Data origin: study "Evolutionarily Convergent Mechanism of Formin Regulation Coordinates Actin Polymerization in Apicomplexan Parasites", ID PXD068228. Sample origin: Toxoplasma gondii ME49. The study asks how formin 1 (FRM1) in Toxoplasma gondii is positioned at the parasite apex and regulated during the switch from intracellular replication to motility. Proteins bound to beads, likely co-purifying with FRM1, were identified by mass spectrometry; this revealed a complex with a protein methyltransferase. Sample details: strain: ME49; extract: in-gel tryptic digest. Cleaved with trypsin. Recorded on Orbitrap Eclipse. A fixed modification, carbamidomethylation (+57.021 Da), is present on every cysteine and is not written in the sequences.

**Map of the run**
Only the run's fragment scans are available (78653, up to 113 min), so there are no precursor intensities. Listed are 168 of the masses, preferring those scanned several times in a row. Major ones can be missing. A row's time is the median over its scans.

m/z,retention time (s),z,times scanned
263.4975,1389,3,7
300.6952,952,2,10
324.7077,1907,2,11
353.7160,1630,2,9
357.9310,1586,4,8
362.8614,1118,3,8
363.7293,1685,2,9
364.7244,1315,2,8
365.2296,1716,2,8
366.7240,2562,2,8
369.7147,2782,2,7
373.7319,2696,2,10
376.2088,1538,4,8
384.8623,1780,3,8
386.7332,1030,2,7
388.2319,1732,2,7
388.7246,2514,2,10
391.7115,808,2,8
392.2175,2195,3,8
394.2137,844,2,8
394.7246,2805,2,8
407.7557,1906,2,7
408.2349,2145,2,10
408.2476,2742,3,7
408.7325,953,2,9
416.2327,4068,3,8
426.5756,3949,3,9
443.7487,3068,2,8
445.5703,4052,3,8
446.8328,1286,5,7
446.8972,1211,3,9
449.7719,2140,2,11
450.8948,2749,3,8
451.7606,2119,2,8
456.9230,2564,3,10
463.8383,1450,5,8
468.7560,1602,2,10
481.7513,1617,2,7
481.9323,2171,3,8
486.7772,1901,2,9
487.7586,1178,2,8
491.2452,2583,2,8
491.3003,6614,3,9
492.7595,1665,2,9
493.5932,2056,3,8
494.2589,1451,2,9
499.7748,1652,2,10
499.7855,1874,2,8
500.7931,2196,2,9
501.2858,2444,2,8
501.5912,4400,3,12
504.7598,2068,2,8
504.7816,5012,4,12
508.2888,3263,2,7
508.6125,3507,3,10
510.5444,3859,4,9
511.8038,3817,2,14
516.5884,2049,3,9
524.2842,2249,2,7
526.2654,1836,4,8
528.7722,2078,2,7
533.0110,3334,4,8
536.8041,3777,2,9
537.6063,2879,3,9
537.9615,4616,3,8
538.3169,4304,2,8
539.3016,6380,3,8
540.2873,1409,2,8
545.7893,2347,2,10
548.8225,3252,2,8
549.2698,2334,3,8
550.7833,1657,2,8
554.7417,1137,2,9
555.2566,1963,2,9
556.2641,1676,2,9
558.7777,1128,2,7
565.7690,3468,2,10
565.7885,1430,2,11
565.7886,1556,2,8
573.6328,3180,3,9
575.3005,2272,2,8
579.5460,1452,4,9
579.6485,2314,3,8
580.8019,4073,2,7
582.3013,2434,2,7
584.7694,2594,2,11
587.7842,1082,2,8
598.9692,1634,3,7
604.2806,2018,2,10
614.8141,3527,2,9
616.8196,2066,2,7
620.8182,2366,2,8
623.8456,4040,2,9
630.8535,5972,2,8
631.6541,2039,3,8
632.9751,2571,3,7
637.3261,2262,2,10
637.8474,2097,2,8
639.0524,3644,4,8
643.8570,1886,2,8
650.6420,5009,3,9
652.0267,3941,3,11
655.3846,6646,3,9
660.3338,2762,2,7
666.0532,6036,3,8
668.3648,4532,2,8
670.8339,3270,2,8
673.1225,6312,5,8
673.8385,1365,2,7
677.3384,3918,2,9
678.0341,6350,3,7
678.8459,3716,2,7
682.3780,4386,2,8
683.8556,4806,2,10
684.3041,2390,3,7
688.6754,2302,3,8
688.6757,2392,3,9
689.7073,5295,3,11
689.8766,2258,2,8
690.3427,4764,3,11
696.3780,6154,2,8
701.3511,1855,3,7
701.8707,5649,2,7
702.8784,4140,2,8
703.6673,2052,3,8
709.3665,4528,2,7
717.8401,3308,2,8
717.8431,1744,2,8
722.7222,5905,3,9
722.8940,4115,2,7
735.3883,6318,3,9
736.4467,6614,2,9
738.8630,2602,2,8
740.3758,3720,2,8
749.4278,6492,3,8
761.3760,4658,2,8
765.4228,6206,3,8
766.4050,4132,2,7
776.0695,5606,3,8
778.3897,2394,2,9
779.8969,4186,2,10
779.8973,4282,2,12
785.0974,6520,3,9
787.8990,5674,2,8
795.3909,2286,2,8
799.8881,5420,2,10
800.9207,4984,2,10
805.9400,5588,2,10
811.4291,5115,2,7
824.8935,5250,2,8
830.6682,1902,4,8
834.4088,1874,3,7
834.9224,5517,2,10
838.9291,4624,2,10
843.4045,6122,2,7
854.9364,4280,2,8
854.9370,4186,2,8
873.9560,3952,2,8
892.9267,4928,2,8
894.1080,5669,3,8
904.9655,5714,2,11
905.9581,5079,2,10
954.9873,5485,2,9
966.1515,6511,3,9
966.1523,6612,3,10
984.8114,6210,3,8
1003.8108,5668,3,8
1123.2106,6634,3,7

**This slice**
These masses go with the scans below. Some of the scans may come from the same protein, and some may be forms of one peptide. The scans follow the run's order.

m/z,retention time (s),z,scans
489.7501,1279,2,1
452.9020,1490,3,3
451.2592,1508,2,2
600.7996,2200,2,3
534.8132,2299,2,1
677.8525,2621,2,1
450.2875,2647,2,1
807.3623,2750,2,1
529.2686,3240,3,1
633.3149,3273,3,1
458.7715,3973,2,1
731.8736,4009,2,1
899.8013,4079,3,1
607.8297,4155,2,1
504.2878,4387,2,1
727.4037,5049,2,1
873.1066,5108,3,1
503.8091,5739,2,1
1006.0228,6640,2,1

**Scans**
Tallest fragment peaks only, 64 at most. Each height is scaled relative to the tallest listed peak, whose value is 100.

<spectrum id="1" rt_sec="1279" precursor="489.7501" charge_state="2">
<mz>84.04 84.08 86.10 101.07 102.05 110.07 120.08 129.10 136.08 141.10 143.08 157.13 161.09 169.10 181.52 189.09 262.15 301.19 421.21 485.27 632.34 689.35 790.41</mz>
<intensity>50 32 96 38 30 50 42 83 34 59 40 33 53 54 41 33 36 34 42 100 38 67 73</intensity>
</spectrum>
Matches:
- TSTGFPSGPK (99%)
Fragment annotation: 84.08 immonium K-17, 120.08 immonium F, 129.10 y1-18, 161.09 a2, 189.09 b2, 301.19 y3, 485.27 y5, 632.34 y6, 689.35 y7, 790.41 y8

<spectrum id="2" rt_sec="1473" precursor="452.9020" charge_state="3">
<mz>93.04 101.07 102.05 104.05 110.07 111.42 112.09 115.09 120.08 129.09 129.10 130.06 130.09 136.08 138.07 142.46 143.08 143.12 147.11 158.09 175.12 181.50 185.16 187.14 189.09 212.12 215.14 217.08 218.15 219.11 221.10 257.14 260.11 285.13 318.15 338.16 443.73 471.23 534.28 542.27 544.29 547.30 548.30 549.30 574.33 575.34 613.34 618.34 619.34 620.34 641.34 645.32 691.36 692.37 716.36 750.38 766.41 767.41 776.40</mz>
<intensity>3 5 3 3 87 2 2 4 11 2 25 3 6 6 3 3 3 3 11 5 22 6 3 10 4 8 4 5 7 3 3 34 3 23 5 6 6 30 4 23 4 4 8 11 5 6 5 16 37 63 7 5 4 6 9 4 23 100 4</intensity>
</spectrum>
Matches:
- RAGADAVATYYAK (99%)
Fragment annotation: 112.09 immonium R-17, 129.10 y1-18, 130.09 y1-17, 136.08 immonium Y, 147.11 y1, 218.15 y2, 443.73 y8^2+, 471.23 b5, 542.27 b6, 613.34 a7, 641.34 b7, 645.32 y5, 716.36 y6

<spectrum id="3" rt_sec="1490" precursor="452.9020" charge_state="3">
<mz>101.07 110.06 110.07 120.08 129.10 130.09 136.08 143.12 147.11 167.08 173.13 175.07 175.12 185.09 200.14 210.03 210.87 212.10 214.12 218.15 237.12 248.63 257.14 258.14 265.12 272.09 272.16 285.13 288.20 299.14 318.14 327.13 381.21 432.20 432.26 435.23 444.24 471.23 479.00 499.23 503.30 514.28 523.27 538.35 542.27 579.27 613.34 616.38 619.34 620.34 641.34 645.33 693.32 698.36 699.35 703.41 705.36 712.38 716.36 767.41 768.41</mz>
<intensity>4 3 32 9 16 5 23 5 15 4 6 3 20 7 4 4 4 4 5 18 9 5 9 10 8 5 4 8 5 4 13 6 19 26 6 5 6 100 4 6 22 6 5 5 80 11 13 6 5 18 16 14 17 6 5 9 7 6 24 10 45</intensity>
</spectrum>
The same precursor as scan 2 and at about the same time. Recurring here: that scan's b5, b6, b7, y1, y2, y5 and y6.
Matches:
- RAGADAVATYYAK (99%)
Fragment annotation: 129.10 y1-18, 130.09 y1-17, 136.08 immonium Y, 147.11 y1, 200.14 y2-18, 218.15 y2, 237.12 int. TY-28, 265.12 int. TY, 272.16 int. VAT, 299.14 int. YY-28, 327.13 int. YY, 381.21 y3, 435.23 y8-17^2+, 471.23 b5, 542.27 b6, 613.34 a7, 641.34 b7, 645.33 y5, 698.36 y6-18, 712.38 b8, 716.36 y6

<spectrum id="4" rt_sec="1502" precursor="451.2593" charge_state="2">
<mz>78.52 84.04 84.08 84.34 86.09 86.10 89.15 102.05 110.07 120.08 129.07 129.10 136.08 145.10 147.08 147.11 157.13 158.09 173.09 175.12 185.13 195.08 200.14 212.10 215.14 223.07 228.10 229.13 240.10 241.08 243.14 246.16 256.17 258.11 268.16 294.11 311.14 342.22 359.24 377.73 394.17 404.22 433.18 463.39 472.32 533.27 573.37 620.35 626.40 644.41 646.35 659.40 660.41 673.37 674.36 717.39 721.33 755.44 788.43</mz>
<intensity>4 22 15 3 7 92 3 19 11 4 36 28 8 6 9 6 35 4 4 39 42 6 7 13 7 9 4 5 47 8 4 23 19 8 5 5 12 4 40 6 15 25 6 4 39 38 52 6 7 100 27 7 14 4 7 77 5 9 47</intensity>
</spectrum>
Matches:
- LAALEAASR (70%)
- IAALEAASR (25%)
The I/L forms fit the peaks equally well.
Fragment annotation (first sequence): 84.04 immonium E-18, 86.10 immonium L/I, 102.05 immonium E, 157.13 a2, 158.09 y1-17, 175.12 y1, 185.13 b2, 256.17 b3, 404.22 y4, 533.27 y5, 646.35 y6, 717.39 y7, 788.43 y8
Likely interfering peptide: EQATLLAR/2 at m/z 451.26, with 246.16 y2, 258.11 b2, 359.24 y3, 472.32 y4, 573.37 y5, 644.41 y6

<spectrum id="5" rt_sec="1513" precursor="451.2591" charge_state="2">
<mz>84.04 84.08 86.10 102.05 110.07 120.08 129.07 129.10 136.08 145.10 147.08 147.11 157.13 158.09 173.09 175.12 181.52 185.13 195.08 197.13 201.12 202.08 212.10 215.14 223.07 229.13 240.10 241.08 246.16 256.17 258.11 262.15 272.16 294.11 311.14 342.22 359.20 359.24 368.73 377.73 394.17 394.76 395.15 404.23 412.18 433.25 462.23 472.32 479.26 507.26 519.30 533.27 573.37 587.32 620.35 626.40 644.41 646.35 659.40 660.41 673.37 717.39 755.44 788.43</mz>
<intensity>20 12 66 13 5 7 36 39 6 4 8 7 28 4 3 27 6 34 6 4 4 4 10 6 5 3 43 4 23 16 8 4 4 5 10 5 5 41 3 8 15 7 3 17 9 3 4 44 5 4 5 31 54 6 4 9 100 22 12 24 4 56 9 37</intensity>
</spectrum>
Matches:
- LAALEAASR (70%)
- IAALEAASR (25%)
The I/L forms fit the peaks equally well.
Fragment annotation (first sequence): 84.04 immonium E-18, 86.10 immonium L/I, 102.05 immonium E, 157.13 a2, 158.09 y1-17, 175.12 y1, 185.13 b2, 256.17 b3, 262.15 y2, 359.20 y7^2+, 404.23 y4, 533.27 y5, 646.35 y6, 717.39 y7, 788.43 y8
Likely interfering peptide: EQATLLAR/2 at m/z 451.26, with 246.16 y2, 258.11 b2, 359.24 y3, 472.32 y4, 573.37 y5, 644.41 y6

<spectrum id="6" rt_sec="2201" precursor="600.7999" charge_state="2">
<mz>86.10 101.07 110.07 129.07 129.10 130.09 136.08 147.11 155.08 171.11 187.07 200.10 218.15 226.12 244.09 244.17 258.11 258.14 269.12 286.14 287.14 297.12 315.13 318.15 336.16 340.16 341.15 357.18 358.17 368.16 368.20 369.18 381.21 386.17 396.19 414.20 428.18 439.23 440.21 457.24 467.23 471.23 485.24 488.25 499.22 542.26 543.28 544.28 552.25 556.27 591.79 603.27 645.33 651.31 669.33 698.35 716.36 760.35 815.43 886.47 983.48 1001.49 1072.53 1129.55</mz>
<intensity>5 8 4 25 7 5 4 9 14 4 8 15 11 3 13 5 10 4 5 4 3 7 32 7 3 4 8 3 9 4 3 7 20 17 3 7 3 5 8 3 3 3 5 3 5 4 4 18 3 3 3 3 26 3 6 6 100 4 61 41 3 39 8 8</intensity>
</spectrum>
Relative to scan 2, the neutral mass is about 156.10 Da lighter. Recurring here: that scan's y1, y2, y5 and y6. Shifted by that mass: scan 2's b5 to 315.13 (b4 here), b6 to 386.17 (b5 here), b7 to 485.24 (b6 here).
Matches:
- AGADAVATYYAK (99%)
Fragment annotation: 101.07 a2, 129.07 b2, 129.10 y1-18, 130.09 y1-17, 136.08 immonium Y, 147.11 y1, 171.11 int. AV, 187.07 int. AD, 200.10 b3, 218.15 y2, 244.09 int. GAD, 258.11 int. ADA, 286.14 int. DAV, 287.14 a4, 297.12 b4-18, 315.13 b4, 318.15 int. ATY-18, 336.16 int. ATY, 357.18 int. ADAV, 358.17 a5, 368.16 b5-18, 381.21 y3, 386.17 b5, 428.18 int. TYY, 457.24 a6, 467.23 b6-18, 485.24 b6, 499.22 int. ATYY, 544.28 y4, 556.27 b7, 591.79 prec-18^2+, 645.33 y5, 698.35 y6-18, 716.36 y6, 815.43 y7, 886.47 y8, 983.48 y9-18, 1001.49 y9, 1072.53 y10, 1129.55 y11

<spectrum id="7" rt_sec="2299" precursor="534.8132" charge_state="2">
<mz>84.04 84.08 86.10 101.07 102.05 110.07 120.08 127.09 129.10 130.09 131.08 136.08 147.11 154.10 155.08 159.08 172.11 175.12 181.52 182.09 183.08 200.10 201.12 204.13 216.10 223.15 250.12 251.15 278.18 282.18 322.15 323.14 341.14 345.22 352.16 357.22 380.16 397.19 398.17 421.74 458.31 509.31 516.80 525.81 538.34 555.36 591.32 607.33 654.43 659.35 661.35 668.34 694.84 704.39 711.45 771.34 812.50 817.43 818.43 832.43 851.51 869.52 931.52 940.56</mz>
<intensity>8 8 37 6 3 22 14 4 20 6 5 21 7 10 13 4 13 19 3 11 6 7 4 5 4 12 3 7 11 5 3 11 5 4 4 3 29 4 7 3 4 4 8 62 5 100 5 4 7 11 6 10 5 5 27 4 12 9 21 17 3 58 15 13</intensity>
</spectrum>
Matches:
- QAGTGVPLAVR (99%)
Fragment annotation: 84.04 immonium Q-17, 86.10 immonium L/I, 101.07 a1, 131.08 int. GT-28, 159.08 int. GT, 172.11 a2, 175.12 y1, 182.09 b2-18, 183.08 b2-17, 200.10 b2, 216.10 int. GTG, 278.18 y5^2+, 282.18 int. PLA, 341.14 b4-17, 345.22 y3, 397.19 b5-18, 398.17 b5-17, 458.31 y4, 525.81 prec-18^2+, 538.34 y5-17, 555.36 y5, 654.43 y6, 711.45 y7, 812.50 y8, 851.51 y9-18, 869.52 y9, 940.56 y10

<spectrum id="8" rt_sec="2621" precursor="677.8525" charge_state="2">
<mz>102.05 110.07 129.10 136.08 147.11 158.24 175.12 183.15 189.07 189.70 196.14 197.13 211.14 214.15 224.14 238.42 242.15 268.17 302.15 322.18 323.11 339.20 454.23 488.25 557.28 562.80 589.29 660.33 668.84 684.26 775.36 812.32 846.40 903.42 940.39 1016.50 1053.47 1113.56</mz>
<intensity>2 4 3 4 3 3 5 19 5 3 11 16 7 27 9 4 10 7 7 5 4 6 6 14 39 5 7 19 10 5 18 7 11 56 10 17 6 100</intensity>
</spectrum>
Matches:
- QLPLGADATPSER (99%)
Fragment annotation: 102.05 immonium E, 175.12 y1, 183.15 int. LP-28, 211.14 int. LP, 214.15 a2, 224.14 b2-18, 242.15 b2, 268.17 int. PLG, 322.18 b3-17, 339.20 b3, 454.23 int. PLGAD, 488.25 y4, 557.28 y11^2+, 589.29 y5, 660.33 y6, 775.36 y7, 846.40 y8, 903.42 y9, 1016.50 y10, 1113.56 y11

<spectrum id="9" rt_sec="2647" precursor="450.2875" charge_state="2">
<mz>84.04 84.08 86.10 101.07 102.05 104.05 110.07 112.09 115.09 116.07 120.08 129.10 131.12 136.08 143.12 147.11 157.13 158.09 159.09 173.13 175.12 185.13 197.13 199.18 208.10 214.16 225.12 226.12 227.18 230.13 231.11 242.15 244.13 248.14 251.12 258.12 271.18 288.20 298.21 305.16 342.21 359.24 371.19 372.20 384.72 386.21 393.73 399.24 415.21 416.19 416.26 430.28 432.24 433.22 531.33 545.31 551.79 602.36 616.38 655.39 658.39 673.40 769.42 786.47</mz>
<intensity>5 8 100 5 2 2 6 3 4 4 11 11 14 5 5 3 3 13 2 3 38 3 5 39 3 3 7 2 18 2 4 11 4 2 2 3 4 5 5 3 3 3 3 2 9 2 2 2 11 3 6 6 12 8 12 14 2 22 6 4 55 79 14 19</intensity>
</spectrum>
Matches:
- LLAATAALR (99%)
Fragment annotation: 86.10 immonium L/I, 112.09 immonium R-17, 157.13 int. LA-28, 158.09 y1-17, 175.12 y1, 185.13 int. LA, 199.18 a2, 226.12 int. AAT-18, 227.18 b2, 244.13 int. AAT, 271.18 y2-17, 288.20 y2, 298.21 b3, 342.21 y3-17, 359.24 y3, 430.28 y4, 531.33 y5, 602.36 y6, 655.39 y7-18, 673.40 y7

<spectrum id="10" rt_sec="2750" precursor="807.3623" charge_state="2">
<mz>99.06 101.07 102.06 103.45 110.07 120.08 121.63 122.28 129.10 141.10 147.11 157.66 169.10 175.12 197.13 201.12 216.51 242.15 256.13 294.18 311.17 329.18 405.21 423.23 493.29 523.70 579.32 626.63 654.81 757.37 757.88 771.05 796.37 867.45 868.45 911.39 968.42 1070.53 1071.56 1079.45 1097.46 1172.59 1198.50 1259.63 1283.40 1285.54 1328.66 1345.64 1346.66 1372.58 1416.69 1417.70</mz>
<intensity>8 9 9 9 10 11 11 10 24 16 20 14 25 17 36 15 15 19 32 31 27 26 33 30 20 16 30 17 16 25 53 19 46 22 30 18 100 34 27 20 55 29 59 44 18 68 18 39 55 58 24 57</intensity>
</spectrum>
Matches:
- AGLSSTEGDGCGVEFK (99%)
Fragment annotation: 101.07 a2, 102.06 immonium E, 120.08 immonium F, 129.10 y1-18, 147.11 y1, 201.12 int. LS, 242.15 b3, 294.18 y2, 311.17 b4-18, 329.18 b4, 405.21 y3-18, 423.23 y3, 579.32 y5, 796.37 y7, 911.39 y8, 968.42 y9, 1079.45 y10-18, 1097.46 y10, 1198.50 y11, 1285.54 y12, 1372.58 y13

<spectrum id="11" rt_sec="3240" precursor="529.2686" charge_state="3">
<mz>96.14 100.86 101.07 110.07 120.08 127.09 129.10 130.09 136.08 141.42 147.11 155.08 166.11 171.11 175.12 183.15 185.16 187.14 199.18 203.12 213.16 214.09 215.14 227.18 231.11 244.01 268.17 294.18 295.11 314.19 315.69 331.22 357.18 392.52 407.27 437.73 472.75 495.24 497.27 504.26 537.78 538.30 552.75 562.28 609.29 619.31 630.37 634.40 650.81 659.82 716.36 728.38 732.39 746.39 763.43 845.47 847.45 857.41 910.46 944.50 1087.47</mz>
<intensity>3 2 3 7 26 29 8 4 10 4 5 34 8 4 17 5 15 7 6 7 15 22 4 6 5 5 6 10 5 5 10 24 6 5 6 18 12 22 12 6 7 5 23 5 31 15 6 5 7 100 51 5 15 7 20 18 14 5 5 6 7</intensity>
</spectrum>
Matches:
- GPLTLDDEDLADRR (90%)
Fragment annotation: 127.09 a2, 155.08 b2, 166.11 y2^2+, 175.12 y1, 268.17 b3, 314.19 y2-17, 315.69 y5^2+, 331.22 y2, 437.73 y7^2+, 495.24 y8^2+, 552.75 y9^2+, 609.29 y10^2+, 630.37 y5, 650.81 y11-18^2+, 659.82 y11^2+, 716.36 y12^2+, 728.38 y6-17, 857.41 y7-17, 1087.47 y9-17

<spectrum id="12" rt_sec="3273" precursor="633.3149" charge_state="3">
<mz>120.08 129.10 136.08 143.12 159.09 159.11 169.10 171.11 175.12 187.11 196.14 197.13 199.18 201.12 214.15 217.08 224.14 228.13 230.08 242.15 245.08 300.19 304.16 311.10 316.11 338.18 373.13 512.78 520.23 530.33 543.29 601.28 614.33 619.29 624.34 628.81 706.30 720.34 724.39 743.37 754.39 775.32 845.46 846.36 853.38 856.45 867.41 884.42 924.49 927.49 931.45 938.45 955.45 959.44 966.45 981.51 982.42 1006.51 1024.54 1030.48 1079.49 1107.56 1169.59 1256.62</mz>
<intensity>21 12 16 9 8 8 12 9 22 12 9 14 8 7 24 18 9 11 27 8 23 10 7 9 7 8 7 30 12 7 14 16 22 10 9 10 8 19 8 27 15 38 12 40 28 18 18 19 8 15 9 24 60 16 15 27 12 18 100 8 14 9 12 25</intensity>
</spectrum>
Matches:
- DEAGVAVSSTGAVEEHIAR (99%)
Fragment annotation: 175.12 y1, 217.08 a2, 245.08 b2, 316.11 b3, 373.13 b4, 628.81 y12^2+, 754.39 y6, 924.49 y8, 981.51 y9, 1169.59 y11, 1256.62 y12

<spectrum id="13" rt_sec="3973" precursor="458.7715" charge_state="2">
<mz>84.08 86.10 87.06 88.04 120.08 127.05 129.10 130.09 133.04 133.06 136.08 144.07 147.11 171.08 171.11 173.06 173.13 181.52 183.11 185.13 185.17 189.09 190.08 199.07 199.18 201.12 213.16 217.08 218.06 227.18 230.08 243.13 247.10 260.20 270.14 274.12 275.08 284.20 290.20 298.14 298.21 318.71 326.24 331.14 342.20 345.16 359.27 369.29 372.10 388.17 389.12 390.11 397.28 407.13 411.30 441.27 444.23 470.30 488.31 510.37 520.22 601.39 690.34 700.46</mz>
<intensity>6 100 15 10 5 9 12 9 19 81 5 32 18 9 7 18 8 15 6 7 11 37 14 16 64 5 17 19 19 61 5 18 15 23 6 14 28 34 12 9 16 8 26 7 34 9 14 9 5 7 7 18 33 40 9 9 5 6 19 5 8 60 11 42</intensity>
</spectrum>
Matches:
- DTVLEVLK (99%)
Fragment annotation: 84.08 immonium K-17, 86.10 immonium L/I, 88.04 a1, 129.10 y1-18, 130.09 y1-17, 147.11 y1, 189.09 a2, 199.07 b2-18, 217.08 b2, 260.20 y2, 298.14 b3-18, 342.20 int. VLE, 359.27 y3, 441.27 int. VLEV, 470.30 y4-18, 488.31 y4, 601.39 y5, 700.46 y6

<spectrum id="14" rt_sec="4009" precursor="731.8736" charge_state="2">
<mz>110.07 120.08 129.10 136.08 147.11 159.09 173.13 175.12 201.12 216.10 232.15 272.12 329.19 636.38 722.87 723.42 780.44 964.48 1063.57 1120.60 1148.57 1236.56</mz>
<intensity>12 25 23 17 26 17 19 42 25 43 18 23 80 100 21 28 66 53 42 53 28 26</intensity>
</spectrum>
Matches:
- EAAAGPWGSPPIPGR (99%)
Fragment annotation: 159.09 immonium W, 175.12 y1, 272.12 b3, 329.19 y3, 636.38 y6, 722.87 prec-18^2+, 723.42 y7, 780.44 y8, 1063.57 y10, 1120.60 y11

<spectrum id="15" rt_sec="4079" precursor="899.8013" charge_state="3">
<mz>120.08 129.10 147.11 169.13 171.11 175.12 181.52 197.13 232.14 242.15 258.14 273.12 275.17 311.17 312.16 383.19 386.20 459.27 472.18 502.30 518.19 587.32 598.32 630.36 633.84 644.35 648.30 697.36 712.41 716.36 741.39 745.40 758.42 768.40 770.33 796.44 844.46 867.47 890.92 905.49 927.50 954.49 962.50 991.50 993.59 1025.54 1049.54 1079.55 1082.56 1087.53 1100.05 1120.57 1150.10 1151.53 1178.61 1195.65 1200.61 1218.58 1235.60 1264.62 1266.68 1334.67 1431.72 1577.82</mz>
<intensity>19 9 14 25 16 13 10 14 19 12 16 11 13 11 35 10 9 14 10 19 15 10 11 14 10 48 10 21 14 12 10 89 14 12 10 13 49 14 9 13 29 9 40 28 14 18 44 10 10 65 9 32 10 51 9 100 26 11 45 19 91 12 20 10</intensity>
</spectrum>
Matches:
- LGASAVGRPLASDAPVDASGFQQNIQK (99%)
Fragment annotation: 120.08 immonium F, 129.10 y1-18, 147.11 y1, 169.13 int. PV-28, 171.11 b2, 197.13 int. PV, 242.15 b3, 258.14 y2-17, 275.17 y2, 311.17 b4-18, 312.16 int. PVD, 383.19 int. DAPV, 502.30 y4, 598.32 b13^2+, 630.36 y5, 633.84 b14^2+, 712.41 b8, 716.36 y13^2+, 741.39 y6-17, 758.42 y6, 905.49 y7, 962.50 y8, 993.59 b11, 1049.54 y9, 1100.05 y21^2+, 1120.57 y10, 1178.61 b13-17, 1195.65 b13, 1218.58 y11-17, 1235.60 y11, 1266.68 b14, 1334.67 y12, 1431.72 y13, 1577.82 b17

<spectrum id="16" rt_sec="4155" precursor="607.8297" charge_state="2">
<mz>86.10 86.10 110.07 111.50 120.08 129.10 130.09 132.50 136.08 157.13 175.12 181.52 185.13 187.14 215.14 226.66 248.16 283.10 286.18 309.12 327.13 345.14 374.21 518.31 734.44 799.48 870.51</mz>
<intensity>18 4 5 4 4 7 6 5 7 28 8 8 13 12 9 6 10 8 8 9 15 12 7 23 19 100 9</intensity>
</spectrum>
Matches:
- ETNAPALPFVR (90%)
Fragment annotation: 86.10 immonium L/I, 120.08 immonium F, 157.13 int. AL-28, 175.12 y1, 185.13 int. AL, 327.13 b3-18, 345.14 b3, 518.31 y4, 799.48 y7, 870.51 y8

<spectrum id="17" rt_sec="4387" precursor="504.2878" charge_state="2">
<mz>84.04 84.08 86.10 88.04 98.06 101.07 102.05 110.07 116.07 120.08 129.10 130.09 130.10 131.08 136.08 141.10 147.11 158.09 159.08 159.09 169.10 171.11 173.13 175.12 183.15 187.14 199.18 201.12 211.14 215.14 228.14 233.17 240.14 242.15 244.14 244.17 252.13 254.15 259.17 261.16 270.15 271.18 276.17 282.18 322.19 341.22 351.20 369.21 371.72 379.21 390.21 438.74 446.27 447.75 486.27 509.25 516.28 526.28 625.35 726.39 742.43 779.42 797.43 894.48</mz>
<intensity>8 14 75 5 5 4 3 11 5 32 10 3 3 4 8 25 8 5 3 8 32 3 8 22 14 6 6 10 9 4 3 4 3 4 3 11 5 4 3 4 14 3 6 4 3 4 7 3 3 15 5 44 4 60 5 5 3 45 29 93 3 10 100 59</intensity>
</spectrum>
Matches:
- IPATVFGFR (99%)
Fragment annotation: 86.10 immonium L/I, 120.08 immonium F, 141.10 int. PA-28, 158.09 y1-17, 169.10 int. PA, 173.13 int. TV-28, 175.12 y1, 183.15 a2, 201.12 int. TV, 211.14 b2, 252.13 int. PAT-18, 270.15 int. PAT, 282.18 b3, 322.19 y2, 369.21 int. PATV, 379.21 y3, 390.21 y7-18^2+, 438.74 y8-18^2+, 447.75 y8^2+, 509.25 y4-17, 516.28 int. PATVF, 526.28 y4, 625.35 y5, 726.39 y6, 779.42 y7-18, 797.43 y7, 894.48 y8

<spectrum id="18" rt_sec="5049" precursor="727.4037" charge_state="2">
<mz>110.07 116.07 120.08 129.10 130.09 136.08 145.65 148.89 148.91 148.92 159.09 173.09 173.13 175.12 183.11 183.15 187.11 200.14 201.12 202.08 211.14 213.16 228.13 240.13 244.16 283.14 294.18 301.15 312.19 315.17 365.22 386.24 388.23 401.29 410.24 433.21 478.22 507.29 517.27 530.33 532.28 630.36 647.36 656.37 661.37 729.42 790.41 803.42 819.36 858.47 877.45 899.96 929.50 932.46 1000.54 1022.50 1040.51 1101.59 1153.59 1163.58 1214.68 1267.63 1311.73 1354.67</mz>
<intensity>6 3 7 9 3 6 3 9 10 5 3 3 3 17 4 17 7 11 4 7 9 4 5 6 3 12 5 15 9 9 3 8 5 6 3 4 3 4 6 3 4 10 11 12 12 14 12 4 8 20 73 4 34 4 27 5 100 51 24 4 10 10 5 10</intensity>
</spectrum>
Matches:
- AAPLTAAEVLEAAAR (99%)
Fragment annotation: 175.12 y1, 240.13 b3, 294.18 int. PLT-18, 312.19 int. PLT, 365.22 y7^2+, 388.23 y4, 507.29 b6-18, 517.27 y5, 630.36 y6, 647.36 y13-18^2+, 656.37 y13^2+, 729.42 y7, 858.47 y8, 929.50 y9, 1000.54 y10, 1101.59 y11, 1214.68 y12, 1311.73 y13
Likely interfering peptide: VSNLYSEMELLR/2 at m/z 727.37, with 187.11 b2, 301.15 b3, 401.29 y3, 530.33 y4, 661.37 y5, 790.41 y6, 877.45 y7, 1040.51 y8, 1153.59 y9, 1267.63 y10, 1354.67 y11

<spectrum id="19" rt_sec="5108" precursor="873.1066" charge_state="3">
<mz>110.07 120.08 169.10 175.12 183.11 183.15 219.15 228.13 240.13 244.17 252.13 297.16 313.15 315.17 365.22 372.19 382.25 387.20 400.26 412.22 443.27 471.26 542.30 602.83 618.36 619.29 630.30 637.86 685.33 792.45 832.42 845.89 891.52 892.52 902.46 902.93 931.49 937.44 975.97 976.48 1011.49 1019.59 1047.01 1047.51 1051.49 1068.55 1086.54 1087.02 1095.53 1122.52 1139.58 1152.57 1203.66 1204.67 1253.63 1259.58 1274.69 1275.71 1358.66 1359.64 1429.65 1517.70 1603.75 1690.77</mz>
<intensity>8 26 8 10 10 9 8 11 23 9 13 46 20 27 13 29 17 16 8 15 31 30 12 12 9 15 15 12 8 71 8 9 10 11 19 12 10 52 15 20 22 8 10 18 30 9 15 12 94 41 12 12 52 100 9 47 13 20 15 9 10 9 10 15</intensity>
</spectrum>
Matches:
- GGLSLPAAFLSSSAVHANPSGYSPSSR (99%)
Fragment annotation: 110.07 immonium H, 120.08 immonium F, 169.10 int. PA, 175.12 y1, 228.13 b3, 240.13 int. PAA, 297.16 b4-18, 315.17 b4, 387.20 int. PAAF, 630.30 y12^2+, 845.89 y17^2+, 937.44 y9, 975.97 y19^2+, 976.48 y19^2+ M+1, 1011.49 y20^2+, 1047.01 y21^2+, 1047.51 y21^2+ M+1, 1051.49 y10, 1086.54 b23^2+, 1087.02 y22-17^2+, 1095.53 y22^2+, 1122.52 y11, 1259.58 y12, 1358.66 y13, 1603.75 y16

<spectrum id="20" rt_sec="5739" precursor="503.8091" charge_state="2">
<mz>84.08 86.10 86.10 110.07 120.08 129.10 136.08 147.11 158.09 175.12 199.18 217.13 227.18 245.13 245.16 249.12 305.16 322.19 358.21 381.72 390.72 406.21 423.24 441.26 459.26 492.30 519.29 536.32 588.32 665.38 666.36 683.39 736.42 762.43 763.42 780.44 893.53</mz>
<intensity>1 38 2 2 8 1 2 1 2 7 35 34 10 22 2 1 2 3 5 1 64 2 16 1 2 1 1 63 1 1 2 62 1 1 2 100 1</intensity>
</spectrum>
Matches:
- LLPFLTFR (99%)
Fragment annotation: 86.10 immonium L/I, 120.08 immonium F, 158.09 y1-17, 175.12 y1, 199.18 a2, 217.13 int. PF-28, 227.18 b2, 245.13 int. PF, 249.12 int. TF, 305.16 y2-17, 322.19 y2, 358.21 int. LPF, 381.72 y6-18^2+, 390.72 y6^2+, 406.21 y3-17, 423.24 y3, 459.26 int. PFLT, 519.29 y4-17, 536.32 y4, 665.38 y5-18, 666.36 y5-17, 683.39 y5, 762.43 y6-18, 763.42 y6-17, 780.44 y6, 893.53 y7

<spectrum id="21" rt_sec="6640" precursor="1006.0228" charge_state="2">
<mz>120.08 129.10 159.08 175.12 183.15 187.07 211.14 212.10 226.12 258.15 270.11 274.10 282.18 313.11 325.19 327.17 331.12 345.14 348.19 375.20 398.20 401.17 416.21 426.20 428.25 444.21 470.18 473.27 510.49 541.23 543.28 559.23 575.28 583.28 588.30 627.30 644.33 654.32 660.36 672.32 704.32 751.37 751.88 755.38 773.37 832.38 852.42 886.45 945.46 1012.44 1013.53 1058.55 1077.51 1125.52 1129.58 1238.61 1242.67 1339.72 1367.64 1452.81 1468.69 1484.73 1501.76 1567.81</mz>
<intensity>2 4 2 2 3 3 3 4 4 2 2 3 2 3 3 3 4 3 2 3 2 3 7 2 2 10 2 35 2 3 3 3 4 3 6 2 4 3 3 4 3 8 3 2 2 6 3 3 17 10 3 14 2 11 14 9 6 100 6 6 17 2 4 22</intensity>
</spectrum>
Matches:
- ASEGVDLPLAILQEAEAER (99%)
Fragment annotation: 159.08 b2, 175.12 y1, 183.15 int. LP-28, 211.14 int. LP, 270.11 b3-18, 282.18 int. PLA, 345.14 b4, 375.20 y3, 401.17 int. EGVD, 416.21 a5, 426.20 b5-18, 444.21 b5, 541.23 b6-18, 559.23 b6, 575.28 y5, 654.32 b7-18, 672.32 b7, 704.32 y6, 751.37 b8-18, 832.38 y7, 945.46 y8, 1058.55 y9, 1129.58 y10, 1242.67 y11, 1339.72 y12, 1452.81 y13, 1567.81 y14
Likely interfering peptide: DASGLVTELLCTYDPQTK/2 at m/z 1005.99, with 187.07 b2, 274.10 b3, 331.12 b4, 473.27 y4, 588.30 y5, 644.33 b7, 886.45 b9, 1012.44 y8, 1125.52 y9, 1238.61 y10, 1367.64 y11, 1468.69 y12

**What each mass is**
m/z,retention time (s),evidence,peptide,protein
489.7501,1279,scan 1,TSTGFPSGPK,AP2VIII4
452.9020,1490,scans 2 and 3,RAGADAVATYYAK,PBGS
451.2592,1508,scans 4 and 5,LAALEAASR (I or L uncertain),AP2VIII4
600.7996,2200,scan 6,AGADAVATYYAK,PBGS
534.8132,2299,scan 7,QAGTGVPLAVR,AP2VIII4
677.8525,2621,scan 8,QLPLGADATPSER,AP2VIII4
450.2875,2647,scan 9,LLAATAALR,AP2VIII4
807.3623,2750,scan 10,AGLSSTEGDGCGVEFK,AP2VIII4
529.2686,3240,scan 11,GPLTLDDEDLADRR,AP2VIII4
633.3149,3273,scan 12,DEAGVAVSSTGAVEEHIAR,AP2VIII4
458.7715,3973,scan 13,DTVLEVLK,PBGS
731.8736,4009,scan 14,EAAAGPWGSPPIPGR,AP2VIII4
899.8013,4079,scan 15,LGASAVGRPLASDAPVDASGFQQNIQK,AP2VIII4
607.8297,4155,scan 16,ETNAPALPFVR,AP2VIII4
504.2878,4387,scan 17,IPATVFGFR,AP2VIII4
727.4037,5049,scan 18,AAPLTAAEVLEAAAR,AP2VIII4
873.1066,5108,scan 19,GGLSLPAAFLSSSAVHANPSGYSPSSR,AP2VIII4
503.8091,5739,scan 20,LLPFLTFR,AP2VIII4
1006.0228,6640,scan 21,ASEGVDLPLAILQEAEAER,AP2VIII4

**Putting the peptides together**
- Scans 1, 4, 5, 7, 8, 9, 10, 11, 12, 14, 15, 16, 17, 18, 19, 20 and 21: 16 peptides of AP2 domain transcription factor AP2VIII-4 (AP2VIII4, S8F1W8). These scans cover residues 147-156, 800-818, 978-986, 1142-1152, 1314-1337, 1376-1394, 1590-1605, 1657-1664, 1874-1900, 2637-2663, 2732-2746, 2862-2876, 2970-2987 and 3309-3322 of its 3416 residues.
- Scans 2, 3, 6 and 13: 3 peptides of Delta-aminolevulinic acid dehydratase (PBGS, S8F7E9). These scans cover residues 614-621 and 625-637 of its 658 residues.